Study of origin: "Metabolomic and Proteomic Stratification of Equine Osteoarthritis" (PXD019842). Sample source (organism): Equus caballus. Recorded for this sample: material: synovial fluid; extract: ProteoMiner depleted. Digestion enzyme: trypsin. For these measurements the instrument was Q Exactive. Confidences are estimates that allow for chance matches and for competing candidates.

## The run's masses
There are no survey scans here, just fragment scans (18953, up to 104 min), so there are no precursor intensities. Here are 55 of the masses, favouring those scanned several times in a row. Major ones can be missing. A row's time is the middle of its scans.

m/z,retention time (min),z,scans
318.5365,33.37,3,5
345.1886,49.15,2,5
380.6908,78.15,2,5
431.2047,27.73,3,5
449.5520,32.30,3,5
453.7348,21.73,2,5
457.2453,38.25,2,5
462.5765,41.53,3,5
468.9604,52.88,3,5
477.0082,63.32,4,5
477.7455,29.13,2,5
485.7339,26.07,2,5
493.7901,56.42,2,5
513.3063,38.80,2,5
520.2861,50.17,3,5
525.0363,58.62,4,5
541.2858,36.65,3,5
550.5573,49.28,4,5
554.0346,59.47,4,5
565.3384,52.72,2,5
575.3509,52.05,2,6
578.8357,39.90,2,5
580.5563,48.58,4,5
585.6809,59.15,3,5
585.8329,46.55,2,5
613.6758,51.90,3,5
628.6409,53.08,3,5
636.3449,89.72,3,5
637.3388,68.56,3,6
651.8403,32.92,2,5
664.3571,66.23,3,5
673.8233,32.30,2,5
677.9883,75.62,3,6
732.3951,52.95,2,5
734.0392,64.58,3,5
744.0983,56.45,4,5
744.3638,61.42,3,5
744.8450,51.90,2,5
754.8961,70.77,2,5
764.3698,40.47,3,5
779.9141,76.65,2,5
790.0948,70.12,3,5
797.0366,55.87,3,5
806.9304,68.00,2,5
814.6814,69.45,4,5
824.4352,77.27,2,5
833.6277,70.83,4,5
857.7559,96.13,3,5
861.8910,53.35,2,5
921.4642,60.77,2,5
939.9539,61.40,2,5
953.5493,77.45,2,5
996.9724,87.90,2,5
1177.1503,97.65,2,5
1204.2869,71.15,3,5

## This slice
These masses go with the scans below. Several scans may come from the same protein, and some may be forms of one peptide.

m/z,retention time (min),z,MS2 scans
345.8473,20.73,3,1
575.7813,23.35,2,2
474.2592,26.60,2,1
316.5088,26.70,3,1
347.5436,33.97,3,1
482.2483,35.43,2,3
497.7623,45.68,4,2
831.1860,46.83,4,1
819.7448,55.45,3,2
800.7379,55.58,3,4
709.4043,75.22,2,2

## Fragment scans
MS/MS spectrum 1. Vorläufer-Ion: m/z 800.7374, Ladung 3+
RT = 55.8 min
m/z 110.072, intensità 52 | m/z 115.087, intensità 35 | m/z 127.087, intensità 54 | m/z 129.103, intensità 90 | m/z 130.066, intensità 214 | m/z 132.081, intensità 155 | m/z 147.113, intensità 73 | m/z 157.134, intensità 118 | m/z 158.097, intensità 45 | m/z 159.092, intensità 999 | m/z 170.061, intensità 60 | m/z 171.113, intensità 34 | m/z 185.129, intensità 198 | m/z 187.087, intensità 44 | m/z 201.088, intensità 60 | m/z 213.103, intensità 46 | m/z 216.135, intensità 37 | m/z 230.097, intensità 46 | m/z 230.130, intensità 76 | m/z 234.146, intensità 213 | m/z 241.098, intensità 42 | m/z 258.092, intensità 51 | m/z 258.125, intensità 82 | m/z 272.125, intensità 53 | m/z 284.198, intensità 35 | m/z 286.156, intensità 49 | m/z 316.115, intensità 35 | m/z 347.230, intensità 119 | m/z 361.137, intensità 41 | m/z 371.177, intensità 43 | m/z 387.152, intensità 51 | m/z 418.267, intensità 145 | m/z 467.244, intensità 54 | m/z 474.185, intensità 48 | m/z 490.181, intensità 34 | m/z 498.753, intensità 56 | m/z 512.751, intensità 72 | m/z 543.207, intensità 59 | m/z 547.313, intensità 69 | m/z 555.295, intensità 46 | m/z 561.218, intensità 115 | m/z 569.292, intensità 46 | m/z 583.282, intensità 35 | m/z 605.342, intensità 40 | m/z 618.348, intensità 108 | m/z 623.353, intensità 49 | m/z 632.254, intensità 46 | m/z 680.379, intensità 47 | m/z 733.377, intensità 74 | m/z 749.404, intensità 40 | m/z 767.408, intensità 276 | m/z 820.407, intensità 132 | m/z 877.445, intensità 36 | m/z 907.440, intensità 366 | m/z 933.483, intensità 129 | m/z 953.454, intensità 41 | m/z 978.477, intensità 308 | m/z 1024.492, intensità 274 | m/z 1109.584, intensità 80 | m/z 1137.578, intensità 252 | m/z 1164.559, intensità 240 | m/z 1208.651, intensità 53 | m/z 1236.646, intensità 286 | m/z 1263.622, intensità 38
What each peak is:
- 147.113: y1
- 234.146: y2
- 347.230: y3
- 418.267: y4
- 547.313: y5
- 618.348: y6
- 733.377: y7
- 820.407: y8
- 907.440: y9
- 978.477: y10
- 1164.559: y11
- 1263.622: y12
- 185.129: b2
- 284.198: b3
- 623.353: b6
- 680.379: b7
- 767.408: b8
- 1024.492: b10
- 512.751: b10^2
- 1137.578: b11
- 569.292: b11^2
- 1236.646: b12
- 129.103: y1-H2O
- 216.135: y2-H2O
- 605.342: b6-H2O
- 749.404: b8-H2O
- 157.134: a2
- 1109.584: a11
- 1208.651: a12
- 171.113: int. AV
- 201.088: int. AE
- 230.097: int. PC[Carbamidomethyl]-CO
- 230.130: int. WA-CO
- 258.092: int. PC[Carbamidomethyl]
- 258.125: int. WA
- 272.125: int. AEA
- 286.156: int. VW
- 316.115: int. DAE
- 361.137: int. ASSD
- 371.177: int. PC[Carbamidomethyl]L
- 387.152: int. DAEA
- 110.072: imm. H
- 159.092: imm. W
Suggested sequence: LAVTTHGSPC[Carbamidomethyl]LVWASSDAEALSK (prob. 0.99)
From: Prothrombin (F2, F7BFJ1)

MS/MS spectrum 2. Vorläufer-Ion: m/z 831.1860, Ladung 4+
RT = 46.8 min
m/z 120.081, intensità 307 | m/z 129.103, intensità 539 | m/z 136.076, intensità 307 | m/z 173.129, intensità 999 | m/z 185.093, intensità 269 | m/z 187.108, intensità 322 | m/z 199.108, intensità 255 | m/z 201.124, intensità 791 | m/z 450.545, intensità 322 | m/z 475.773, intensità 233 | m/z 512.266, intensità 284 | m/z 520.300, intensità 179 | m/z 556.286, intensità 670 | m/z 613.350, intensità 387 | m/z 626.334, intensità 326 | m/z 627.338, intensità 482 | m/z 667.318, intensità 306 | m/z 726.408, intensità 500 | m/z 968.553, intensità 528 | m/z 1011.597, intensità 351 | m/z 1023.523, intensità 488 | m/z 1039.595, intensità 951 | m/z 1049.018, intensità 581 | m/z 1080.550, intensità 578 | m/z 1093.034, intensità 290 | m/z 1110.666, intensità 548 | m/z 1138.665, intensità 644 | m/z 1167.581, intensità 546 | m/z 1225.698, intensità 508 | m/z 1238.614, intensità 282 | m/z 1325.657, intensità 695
What each peak is:
- 556.286: y6
- 1023.523: y10
- 512.266: y10^2
- 1080.550: y11
- 1167.581: y12
- 1238.614: y13
- 1325.657: y14
- 1049.018: y23^2
- 201.124: b2
- 968.553: b10
- 1039.595: b11
- 520.300: b11^2
- 1138.665: b12
- 1225.698: b13
- 613.350: b13^2
- 129.103: y1-H2O
- 475.773: b10-H2O^2
- 173.129: a2
- 1011.597: a11
- 1110.666: a12
- 185.093: int. PS
- 187.108: int. VS
- 199.108: int. PT
Suggested sequence: TVIRLPSGSGAVSPTTGSAGSISASGPELQGAGHSK (prob. 0.90)
From: AHNAK nucleoprotein (AHNAK, A0A3Q2HJF2)

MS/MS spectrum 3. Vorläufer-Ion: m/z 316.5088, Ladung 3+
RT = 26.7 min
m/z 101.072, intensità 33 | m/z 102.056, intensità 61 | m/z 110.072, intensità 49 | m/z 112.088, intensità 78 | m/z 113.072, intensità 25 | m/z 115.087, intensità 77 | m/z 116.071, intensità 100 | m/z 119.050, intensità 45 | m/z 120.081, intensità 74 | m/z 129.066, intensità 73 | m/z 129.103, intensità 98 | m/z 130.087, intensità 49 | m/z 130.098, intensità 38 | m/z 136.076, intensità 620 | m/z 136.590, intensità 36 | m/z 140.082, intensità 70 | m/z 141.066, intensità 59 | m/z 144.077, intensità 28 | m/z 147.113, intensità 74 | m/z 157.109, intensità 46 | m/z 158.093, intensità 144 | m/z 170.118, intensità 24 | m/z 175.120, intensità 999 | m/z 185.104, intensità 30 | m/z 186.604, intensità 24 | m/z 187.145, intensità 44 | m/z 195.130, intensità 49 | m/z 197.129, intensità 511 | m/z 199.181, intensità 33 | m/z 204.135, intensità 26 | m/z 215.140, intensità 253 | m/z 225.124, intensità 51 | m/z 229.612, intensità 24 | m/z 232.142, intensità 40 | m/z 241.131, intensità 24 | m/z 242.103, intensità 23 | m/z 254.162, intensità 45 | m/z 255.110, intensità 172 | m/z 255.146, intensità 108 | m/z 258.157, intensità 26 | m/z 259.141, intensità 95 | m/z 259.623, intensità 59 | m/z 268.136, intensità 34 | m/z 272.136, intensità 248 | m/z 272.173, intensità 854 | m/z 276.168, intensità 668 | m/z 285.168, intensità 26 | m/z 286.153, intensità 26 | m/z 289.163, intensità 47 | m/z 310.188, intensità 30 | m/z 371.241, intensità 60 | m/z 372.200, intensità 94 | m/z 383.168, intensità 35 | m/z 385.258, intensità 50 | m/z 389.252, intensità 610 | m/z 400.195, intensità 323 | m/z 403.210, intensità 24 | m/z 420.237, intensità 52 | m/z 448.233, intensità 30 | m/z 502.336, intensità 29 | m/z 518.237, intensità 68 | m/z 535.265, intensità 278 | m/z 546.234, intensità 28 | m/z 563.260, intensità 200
What each peak is:
- 175.120: y1
- 272.173: y2
- 136.590: y2^2
- 385.258: y3
- 272.136: b2
- 400.195: b3
- 563.260: b4
- 157.109: y1-H2O
- 158.093: y1-NH3
- 254.162: y2-H2O
- 255.146: y2-NH3
- 255.110: b2-NH3
- 383.168: b3-NH3
- 546.234: b4-NH3
- 372.200: a3
- 535.265: a4
- 285.168: int. RQ
- 448.233: int. RQY
- 101.072: imm. Q
- 112.088: imm. R-NH3
- 136.076: imm. Y
Suggested sequence: DRQYLPR (prob. 0.98)
From: Fibrinogen alpha chain (FGA, A0A3Q2HTG2)

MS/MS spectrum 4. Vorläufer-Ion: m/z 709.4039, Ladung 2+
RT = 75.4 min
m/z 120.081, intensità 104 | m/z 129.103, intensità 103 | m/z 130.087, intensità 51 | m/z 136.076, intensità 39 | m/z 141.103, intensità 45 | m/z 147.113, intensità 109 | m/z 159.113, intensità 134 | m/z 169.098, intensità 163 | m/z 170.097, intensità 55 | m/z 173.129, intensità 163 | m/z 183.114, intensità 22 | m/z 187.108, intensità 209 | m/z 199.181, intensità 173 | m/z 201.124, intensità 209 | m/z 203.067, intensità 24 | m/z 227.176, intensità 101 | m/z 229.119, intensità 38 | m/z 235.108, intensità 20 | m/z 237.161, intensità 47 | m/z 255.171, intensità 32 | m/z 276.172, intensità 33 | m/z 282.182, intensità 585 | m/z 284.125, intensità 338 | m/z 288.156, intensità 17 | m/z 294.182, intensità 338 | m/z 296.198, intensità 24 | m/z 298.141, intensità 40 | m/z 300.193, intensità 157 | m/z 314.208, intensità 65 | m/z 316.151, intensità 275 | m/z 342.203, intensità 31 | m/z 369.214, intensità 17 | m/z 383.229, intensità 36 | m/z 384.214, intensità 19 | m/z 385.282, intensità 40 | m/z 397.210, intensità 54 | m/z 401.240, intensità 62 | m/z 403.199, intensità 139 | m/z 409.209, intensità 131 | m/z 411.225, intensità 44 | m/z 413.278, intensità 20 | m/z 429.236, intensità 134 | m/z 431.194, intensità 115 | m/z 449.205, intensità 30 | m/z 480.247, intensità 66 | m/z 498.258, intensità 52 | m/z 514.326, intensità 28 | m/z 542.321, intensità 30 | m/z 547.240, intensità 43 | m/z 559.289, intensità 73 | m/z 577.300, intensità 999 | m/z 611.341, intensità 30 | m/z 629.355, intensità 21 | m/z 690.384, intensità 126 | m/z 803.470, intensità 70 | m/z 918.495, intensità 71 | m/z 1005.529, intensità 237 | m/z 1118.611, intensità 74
What each peak is:
- 147.113: y1
- 294.182: y2
- 409.209: y3
- 480.247: y4
- 577.300: y5
- 690.384: y6
- 803.470: y7
- 918.495: y8
- 1005.529: y9
- 1118.611: y10
- 187.108: b2
- 300.193: b3
- 413.278: b4
- 129.103: y1-H2O
- 130.087: y1-NH3
- 276.172: y2-H2O
- 559.289: y5-H2O
- 169.098: b2-H2O
- 282.182: b3-H2O
- 159.113: a2
- 385.282: a4
- 173.129: int. SL-CO
- 183.114: int. SL-H2O
- 199.181: int. LL-CO
- 201.124: int. SL
- 203.067: int. SD
- 227.176: int. LL
- 229.119: int. DL
- 284.125: int. PAD
- 296.198: int. SLL-H2O
- 298.141: int. LSD-H2O
- 314.208: int. SLL
- 316.151: int. LSD
- 342.203: int. DLL
- 397.210: int. LPAD
- 401.240: int. SLLS
- 429.236: int. LLSD
- 431.194: int. PADF
- 120.081: imm. F
Suggested sequence: VSLLSDLLPADFK (prob. 0.99)
From: Fibrinogen alpha chain (FGA, A0A3Q2HTG2)

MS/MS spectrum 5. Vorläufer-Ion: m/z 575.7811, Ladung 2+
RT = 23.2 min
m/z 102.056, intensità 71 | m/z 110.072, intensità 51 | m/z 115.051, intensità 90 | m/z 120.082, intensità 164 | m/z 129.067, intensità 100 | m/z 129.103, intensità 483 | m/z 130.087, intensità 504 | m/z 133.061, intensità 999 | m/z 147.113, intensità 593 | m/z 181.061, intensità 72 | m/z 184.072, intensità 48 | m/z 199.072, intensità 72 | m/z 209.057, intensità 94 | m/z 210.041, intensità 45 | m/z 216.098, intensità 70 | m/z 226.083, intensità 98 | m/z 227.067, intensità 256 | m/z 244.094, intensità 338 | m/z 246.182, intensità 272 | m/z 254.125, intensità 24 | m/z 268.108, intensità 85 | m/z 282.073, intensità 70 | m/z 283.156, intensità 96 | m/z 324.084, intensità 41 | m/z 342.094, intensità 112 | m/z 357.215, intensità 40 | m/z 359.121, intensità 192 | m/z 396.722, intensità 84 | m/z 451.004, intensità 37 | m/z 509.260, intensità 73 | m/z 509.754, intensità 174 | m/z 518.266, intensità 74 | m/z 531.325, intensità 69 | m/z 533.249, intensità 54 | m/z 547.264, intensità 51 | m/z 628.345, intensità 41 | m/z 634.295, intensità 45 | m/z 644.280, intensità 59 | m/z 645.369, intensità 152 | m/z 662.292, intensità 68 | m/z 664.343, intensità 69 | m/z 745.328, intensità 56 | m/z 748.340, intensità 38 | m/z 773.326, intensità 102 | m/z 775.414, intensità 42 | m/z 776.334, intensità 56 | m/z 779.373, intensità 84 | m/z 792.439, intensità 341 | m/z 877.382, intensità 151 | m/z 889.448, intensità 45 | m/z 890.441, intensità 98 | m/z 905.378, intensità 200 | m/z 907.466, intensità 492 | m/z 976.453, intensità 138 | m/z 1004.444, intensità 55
What each peak is:
- 147.113: y1
- 246.182: y2
- 531.325: y4
- 645.369: y5
- 792.439: y6
- 396.722: y6^2
- 907.466: y7
- 518.266: y8^2
- 244.094: b2
- 359.121: b3
- 776.334: b6
- 905.378: b7
- 1004.444: b8
- 129.103: y1-H2O
- 130.087: y1-NH3
- 357.215: y3-H2O
- 628.345: y5-NH3
- 775.414: y6-NH3
- 889.448: y7-H2O
- 890.441: y7-NH3
- 509.260: y8-H2O^2
- 509.754: y8-NH3^2
- 226.083: b2-H2O
- 227.067: b2-NH3
- 342.094: b3-NH3
- 216.098: a2
- 748.340: a6
- 877.382: a7
- 976.453: a8
- 533.249: int. DFNR
- 547.264: int. FNRE
- 102.056: imm. E
- 120.082: imm. F
Suggested sequence: DQDFNREVK (prob. 0.99)
From: Prothrombin (F2, F7BFJ1)

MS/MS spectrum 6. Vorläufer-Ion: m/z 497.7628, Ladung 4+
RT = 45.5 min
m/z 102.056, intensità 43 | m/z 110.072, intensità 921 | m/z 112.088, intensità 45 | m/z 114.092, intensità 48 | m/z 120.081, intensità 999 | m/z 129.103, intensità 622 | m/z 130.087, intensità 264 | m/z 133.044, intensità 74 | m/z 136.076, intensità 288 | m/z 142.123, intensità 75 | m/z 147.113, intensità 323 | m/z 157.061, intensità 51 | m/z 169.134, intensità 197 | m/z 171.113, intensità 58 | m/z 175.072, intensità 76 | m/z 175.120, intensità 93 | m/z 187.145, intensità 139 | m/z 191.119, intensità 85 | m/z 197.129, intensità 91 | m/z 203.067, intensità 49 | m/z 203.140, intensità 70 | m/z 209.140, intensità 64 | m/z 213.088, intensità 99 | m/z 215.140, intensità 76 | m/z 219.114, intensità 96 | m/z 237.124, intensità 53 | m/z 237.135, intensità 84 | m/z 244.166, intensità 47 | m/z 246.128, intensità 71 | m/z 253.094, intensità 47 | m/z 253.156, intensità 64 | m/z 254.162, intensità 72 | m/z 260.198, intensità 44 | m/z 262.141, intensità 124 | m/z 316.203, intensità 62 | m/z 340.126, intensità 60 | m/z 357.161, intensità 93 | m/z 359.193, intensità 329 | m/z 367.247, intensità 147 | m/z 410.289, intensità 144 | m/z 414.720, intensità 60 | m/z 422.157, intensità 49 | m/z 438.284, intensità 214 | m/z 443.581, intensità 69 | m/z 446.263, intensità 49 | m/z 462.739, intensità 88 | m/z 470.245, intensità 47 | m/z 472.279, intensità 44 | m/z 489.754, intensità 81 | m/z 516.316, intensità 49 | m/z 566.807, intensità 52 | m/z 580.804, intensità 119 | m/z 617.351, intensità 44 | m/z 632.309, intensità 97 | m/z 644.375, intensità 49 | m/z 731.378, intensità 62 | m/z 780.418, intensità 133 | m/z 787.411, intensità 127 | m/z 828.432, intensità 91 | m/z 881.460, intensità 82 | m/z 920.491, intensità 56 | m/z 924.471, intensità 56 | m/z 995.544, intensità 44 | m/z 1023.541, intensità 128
What each peak is:
- 147.113: y1
- 262.141: y2
- 359.193: y3
- 472.279: y4
- 632.309: y5
- 731.378: y6
- 828.432: y7
- 414.720: y7^2
- 254.162: b2
- 367.247: b3
- 438.284: b4
- 787.411: b7
- 924.471: b8
- 462.739: b8^2
- 1023.541: b9
- 580.804: b10^2
- 129.103: y1-H2O
- 130.087: y1-NH3
- 237.135: b2-NH3
- 175.120: b3-H2O^2
- 410.289: a4
- 995.544: a9
- 169.134: int. PV-CO
- 175.072: int. SD-CO
- 191.119: int. AF-CO
- 197.129: int. PV
- 203.067: int. SD
- 213.088: int. PD
- 219.114: int. AF
- 253.094: int. DH
- 340.126: int. SDH
- 357.161: int. PVC[Carbamidomethyl]
- 470.245: int. PVC[Carbamidomethyl]L
- 110.072: imm. H
- 112.088: imm. R-NH3
- 120.081: imm. F
- 133.044: imm. C(cam)
Suggested sequence: RPIAFSDHVHPVC[Carbamidomethyl]LPDK (prob. 0.99)
From: Prothrombin (F2, F7BFJ1)

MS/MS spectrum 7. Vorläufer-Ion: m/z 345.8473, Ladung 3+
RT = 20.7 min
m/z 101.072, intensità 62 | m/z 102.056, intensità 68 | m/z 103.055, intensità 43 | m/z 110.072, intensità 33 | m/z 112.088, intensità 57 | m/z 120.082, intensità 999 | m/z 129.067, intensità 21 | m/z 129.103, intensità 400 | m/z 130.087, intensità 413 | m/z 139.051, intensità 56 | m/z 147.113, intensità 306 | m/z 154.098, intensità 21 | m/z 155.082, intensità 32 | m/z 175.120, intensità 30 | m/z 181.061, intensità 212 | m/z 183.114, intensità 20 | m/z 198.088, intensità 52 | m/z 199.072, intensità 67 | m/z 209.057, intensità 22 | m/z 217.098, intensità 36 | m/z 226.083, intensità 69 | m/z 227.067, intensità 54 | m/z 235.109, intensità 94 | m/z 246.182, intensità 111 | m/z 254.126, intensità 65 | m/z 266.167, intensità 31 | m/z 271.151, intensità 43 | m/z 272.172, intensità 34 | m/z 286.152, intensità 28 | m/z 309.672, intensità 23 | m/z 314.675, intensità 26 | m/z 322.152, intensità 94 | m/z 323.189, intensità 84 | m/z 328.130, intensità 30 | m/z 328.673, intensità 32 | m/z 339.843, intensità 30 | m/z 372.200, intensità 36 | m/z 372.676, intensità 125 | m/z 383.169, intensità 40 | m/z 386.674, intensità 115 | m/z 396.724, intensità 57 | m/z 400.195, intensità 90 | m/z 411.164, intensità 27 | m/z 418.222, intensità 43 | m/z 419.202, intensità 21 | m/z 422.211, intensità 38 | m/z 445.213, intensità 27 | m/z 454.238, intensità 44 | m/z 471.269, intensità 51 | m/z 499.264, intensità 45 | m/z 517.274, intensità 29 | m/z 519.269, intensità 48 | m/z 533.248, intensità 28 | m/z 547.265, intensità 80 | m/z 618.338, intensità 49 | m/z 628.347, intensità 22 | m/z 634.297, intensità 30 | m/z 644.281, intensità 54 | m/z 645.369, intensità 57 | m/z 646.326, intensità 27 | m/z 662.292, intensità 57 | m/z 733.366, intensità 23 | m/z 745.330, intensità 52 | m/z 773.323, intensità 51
Against scan 5, this peptide measures about 115.03 Da lighter. The peaks in common include scan 5's y1, y2, y5 and y6^2.
What each peak is:
- 147.113: y1
- 246.182: y2
- 266.167: y4^2
- 645.369: y5
- 323.189: y5^2
- 396.724: y6^2
- 454.238: y7^2
- 445.213: b7^2
- 129.103: y1-H2O
- 130.087: y1-NH3
- 628.347: y5-NH3
- 314.675: y5-NH3^2
- 226.083: b2-H2O
- 227.067: b2-NH3
- 644.281: b5-NH3
- 322.152: b5-H2O^2
- 773.323: b6-NH3
- 386.674: b6-H2O^2
- 101.072: a1
- 339.843: prec-H2O^3
- 271.151: int. NR
- 286.152: int. RE
- 400.195: int. NRE
- 418.222: int. FNR
- 499.264: int. NREV
- 533.248: int. DFNR
- 547.265: int. FNRE
- 102.056: imm. E
- 112.088: imm. R-NH3
- 120.082: imm. F
Suggested sequence: QDFNREVK (prob. 0.99)
From: Prothrombin (F2, F7BFJ1)

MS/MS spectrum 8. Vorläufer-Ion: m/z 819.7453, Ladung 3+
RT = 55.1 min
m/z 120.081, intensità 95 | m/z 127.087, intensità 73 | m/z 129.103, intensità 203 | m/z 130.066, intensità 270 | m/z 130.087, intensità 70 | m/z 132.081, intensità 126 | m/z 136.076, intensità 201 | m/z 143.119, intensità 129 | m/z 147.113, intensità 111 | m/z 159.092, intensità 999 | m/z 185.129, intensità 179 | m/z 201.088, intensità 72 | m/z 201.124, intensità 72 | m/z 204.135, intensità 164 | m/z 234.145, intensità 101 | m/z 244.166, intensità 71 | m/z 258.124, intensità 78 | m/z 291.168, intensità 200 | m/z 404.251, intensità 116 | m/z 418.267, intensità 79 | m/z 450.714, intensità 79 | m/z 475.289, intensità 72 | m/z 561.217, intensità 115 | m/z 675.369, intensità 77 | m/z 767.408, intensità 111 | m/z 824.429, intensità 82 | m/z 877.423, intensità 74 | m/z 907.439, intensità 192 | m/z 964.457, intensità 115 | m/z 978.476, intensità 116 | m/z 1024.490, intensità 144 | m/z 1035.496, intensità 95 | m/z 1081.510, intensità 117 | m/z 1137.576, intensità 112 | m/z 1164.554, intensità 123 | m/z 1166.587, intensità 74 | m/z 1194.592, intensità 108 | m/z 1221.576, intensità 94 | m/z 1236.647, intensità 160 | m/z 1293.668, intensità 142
What each peak is:
- 147.113: y1
- 234.145: y2
- 418.267: y4
- 675.369: y6
- 877.423: y8
- 964.457: y9
- 1035.496: y10
- 1221.576: y11
- 185.129: b2
- 767.408: b8
- 1024.490: b10
- 1137.576: b11
- 1236.647: b12
- 129.103: y1-H2O
- 130.087: y1-NH3
- 201.124: y4-NH3^2
- 258.124: int. WA
- 159.092: imm. W
Suggested sequence: LAVTTHGSPC[Carbamidomethyl]LVWASSDAE[Carbamidomethyl]ALSK (prob. 0.40)
From: Prothrombin (F2, F7BFJ1), if the peptide is right

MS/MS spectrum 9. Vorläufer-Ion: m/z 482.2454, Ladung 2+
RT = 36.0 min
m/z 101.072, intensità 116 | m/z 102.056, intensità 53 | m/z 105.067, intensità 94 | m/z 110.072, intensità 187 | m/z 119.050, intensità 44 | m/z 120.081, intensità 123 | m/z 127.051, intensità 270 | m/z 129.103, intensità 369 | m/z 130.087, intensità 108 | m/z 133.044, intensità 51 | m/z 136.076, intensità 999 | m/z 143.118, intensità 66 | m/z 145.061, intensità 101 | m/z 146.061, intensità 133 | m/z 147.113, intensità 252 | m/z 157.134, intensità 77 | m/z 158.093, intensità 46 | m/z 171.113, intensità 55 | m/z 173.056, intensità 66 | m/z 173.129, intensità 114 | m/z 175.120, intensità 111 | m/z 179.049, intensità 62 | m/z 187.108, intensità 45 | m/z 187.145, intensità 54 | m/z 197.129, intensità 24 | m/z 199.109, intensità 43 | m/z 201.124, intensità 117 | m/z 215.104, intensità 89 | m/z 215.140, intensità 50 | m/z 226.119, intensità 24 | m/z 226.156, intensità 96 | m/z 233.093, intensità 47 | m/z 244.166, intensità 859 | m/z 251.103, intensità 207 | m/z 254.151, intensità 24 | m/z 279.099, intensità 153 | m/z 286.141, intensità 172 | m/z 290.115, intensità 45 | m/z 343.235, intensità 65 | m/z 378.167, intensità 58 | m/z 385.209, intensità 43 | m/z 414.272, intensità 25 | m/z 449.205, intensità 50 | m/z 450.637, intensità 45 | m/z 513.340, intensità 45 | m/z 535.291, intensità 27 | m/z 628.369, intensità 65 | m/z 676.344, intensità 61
What each peak is:
- 147.113: y1
- 244.166: y2
- 343.235: y3
- 414.272: y4
- 513.340: y5
- 628.369: y6
- 173.056: b2
- 129.103: y1-H2O
- 130.087: y1-NH3
- 226.156: y2-H2O
- 145.061: a2
- 143.118: int. VA-CO
- 171.113: int. VA
- 187.108: int. DV-CO
- 197.129: int. VP
- 215.104: int. DV
- 251.103: int. DY-CO
- 279.099: int. DY
- 286.141: int. DVA
- 378.167: int. YDV
- 385.209: int. DVAV
- 449.205: int. YDVA
- 136.076: imm. Y
Suggested sequence: GDYDVAVPK (prob. 0.99)
From: AHNAK nucleoprotein (AHNAK, A0A3Q2HJF2)

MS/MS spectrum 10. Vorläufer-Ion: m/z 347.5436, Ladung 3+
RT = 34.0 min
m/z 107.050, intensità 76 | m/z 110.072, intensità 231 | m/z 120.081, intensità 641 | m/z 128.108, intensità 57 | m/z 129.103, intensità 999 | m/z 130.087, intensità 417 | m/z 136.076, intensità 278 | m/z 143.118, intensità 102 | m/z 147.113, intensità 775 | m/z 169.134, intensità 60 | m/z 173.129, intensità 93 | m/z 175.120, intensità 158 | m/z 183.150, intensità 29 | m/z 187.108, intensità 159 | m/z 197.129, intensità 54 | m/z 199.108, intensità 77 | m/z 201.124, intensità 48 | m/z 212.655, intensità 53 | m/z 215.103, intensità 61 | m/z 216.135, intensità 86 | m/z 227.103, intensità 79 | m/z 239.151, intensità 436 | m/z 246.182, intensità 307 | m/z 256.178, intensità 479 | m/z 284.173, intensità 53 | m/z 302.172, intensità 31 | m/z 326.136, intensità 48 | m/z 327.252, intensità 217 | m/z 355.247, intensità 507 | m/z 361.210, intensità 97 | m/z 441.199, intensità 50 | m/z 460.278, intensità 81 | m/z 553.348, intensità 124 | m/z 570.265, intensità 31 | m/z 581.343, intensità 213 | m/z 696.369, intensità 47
What each peak is:
- 147.113: y1
- 246.182: y2
- 361.210: y3
- 460.278: y4
- 256.178: b2
- 355.247: b3
- 581.343: b5
- 129.103: y1-H2O
- 130.087: y1-NH3
- 239.151: b2-NH3
- 327.252: a3
- 553.348: a5
- 169.134: int. VP-CO
- 187.108: int. VD-CO
- 197.129: int. VP
- 199.108: int. PE-CO
- 215.103: int. VD
- 227.103: int. PE
- 441.199: int. PEVD
Suggested sequence: VRVPEVDVK (prob. 0.99)
From: AHNAK nucleoprotein (AHNAK, A0A3Q2HJF2)

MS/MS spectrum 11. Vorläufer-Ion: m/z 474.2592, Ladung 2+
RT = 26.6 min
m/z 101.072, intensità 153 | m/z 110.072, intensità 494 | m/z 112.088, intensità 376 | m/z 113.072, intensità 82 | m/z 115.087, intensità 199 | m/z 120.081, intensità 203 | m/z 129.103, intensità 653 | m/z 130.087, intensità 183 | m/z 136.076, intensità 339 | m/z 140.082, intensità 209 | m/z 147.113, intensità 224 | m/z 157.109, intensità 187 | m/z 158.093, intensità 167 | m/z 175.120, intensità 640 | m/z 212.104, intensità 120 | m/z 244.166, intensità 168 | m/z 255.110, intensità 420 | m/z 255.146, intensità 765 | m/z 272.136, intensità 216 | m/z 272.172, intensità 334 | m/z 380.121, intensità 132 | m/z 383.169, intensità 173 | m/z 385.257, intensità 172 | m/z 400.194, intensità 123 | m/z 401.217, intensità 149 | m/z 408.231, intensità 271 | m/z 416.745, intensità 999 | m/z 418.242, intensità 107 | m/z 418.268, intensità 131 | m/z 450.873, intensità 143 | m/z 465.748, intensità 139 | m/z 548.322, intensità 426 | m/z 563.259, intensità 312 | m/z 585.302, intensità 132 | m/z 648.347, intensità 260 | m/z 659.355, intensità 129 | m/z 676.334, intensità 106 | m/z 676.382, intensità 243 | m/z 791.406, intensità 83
The same neutral mass as scan 3, in a different charge state and at about the same time. Shared peaks include that scan's b2, b3, b4, y1, y2 and y3.
What each peak is:
- 175.120: y1
- 272.172: y2
- 385.257: y3
- 548.322: y4
- 676.382: y5
- 416.745: y6^2
- 272.136: b2
- 400.194: b3
- 563.259: b4
- 157.109: y1-H2O
- 158.093: y1-NH3
- 255.146: y2-NH3
- 659.355: y5-NH3
- 408.231: y6-NH3^2
- 255.110: b2-NH3
- 383.169: b3-NH3
- 465.748: prec-NH3^2
- 101.072: imm. Q
- 112.088: imm. R-NH3
- 136.076: imm. Y
Suggested sequence: DRQYLPR (prob. 0.99)
From: Fibrinogen alpha chain (FGA, A0A3Q2HTG2)

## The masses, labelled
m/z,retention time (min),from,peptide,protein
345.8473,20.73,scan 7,QDFNREVK,Prothrombin (F7BFJ1)
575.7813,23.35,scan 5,DQDFNREVK,Prothrombin (F7BFJ1)
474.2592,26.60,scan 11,DRQYLPR,FGA
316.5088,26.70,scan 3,DRQYLPR,FGA
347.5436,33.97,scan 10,VRVPEVDVK,AHNAK
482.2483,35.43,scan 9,GDYDVAVPK,AHNAK
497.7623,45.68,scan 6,RPIAFSDHVHPVC[Carbamidomethyl]LPDK,Prothrombin (F7BFJ1)
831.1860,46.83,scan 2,TVIRLPSGSGAVSPTTGSAGSISASGPELQGAGHSK,AHNAK
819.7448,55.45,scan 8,LAVTTHGSPC[Carbamidomethyl]LVWASSDAE[Carbamidomethyl]ALSK (only a guess),"Prothrombin (F7BFJ1), if the peptide is right"
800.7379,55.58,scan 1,LAVTTHGSPC[Carbamidomethyl]LVWASSDAEALSK,Prothrombin (F7BFJ1)
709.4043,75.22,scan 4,VSLLSDLLPADFK,FGA

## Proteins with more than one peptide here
- Scans 1, 5, 6 and 7: 4 peptides of Prothrombin (F2, F7BFJ1). These scans cover residues 225-256 and 470-486 of its 622 residues. Scan 8 may belong here too.
- Scans 2, 9 and 10: 3 peptides of AHNAK nucleoprotein (AHNAK, A0A3Q2HJF2). These scans cover residues 205-240, 598-606 and 1467-1475 of its 5885 residues.
- Scans 3, 4 and 11: 2 peptides of Fibrinogen alpha chain (FGA, A0A3Q2HTG2). These scans cover residues 214-220 and 223-235 of its 733 residues.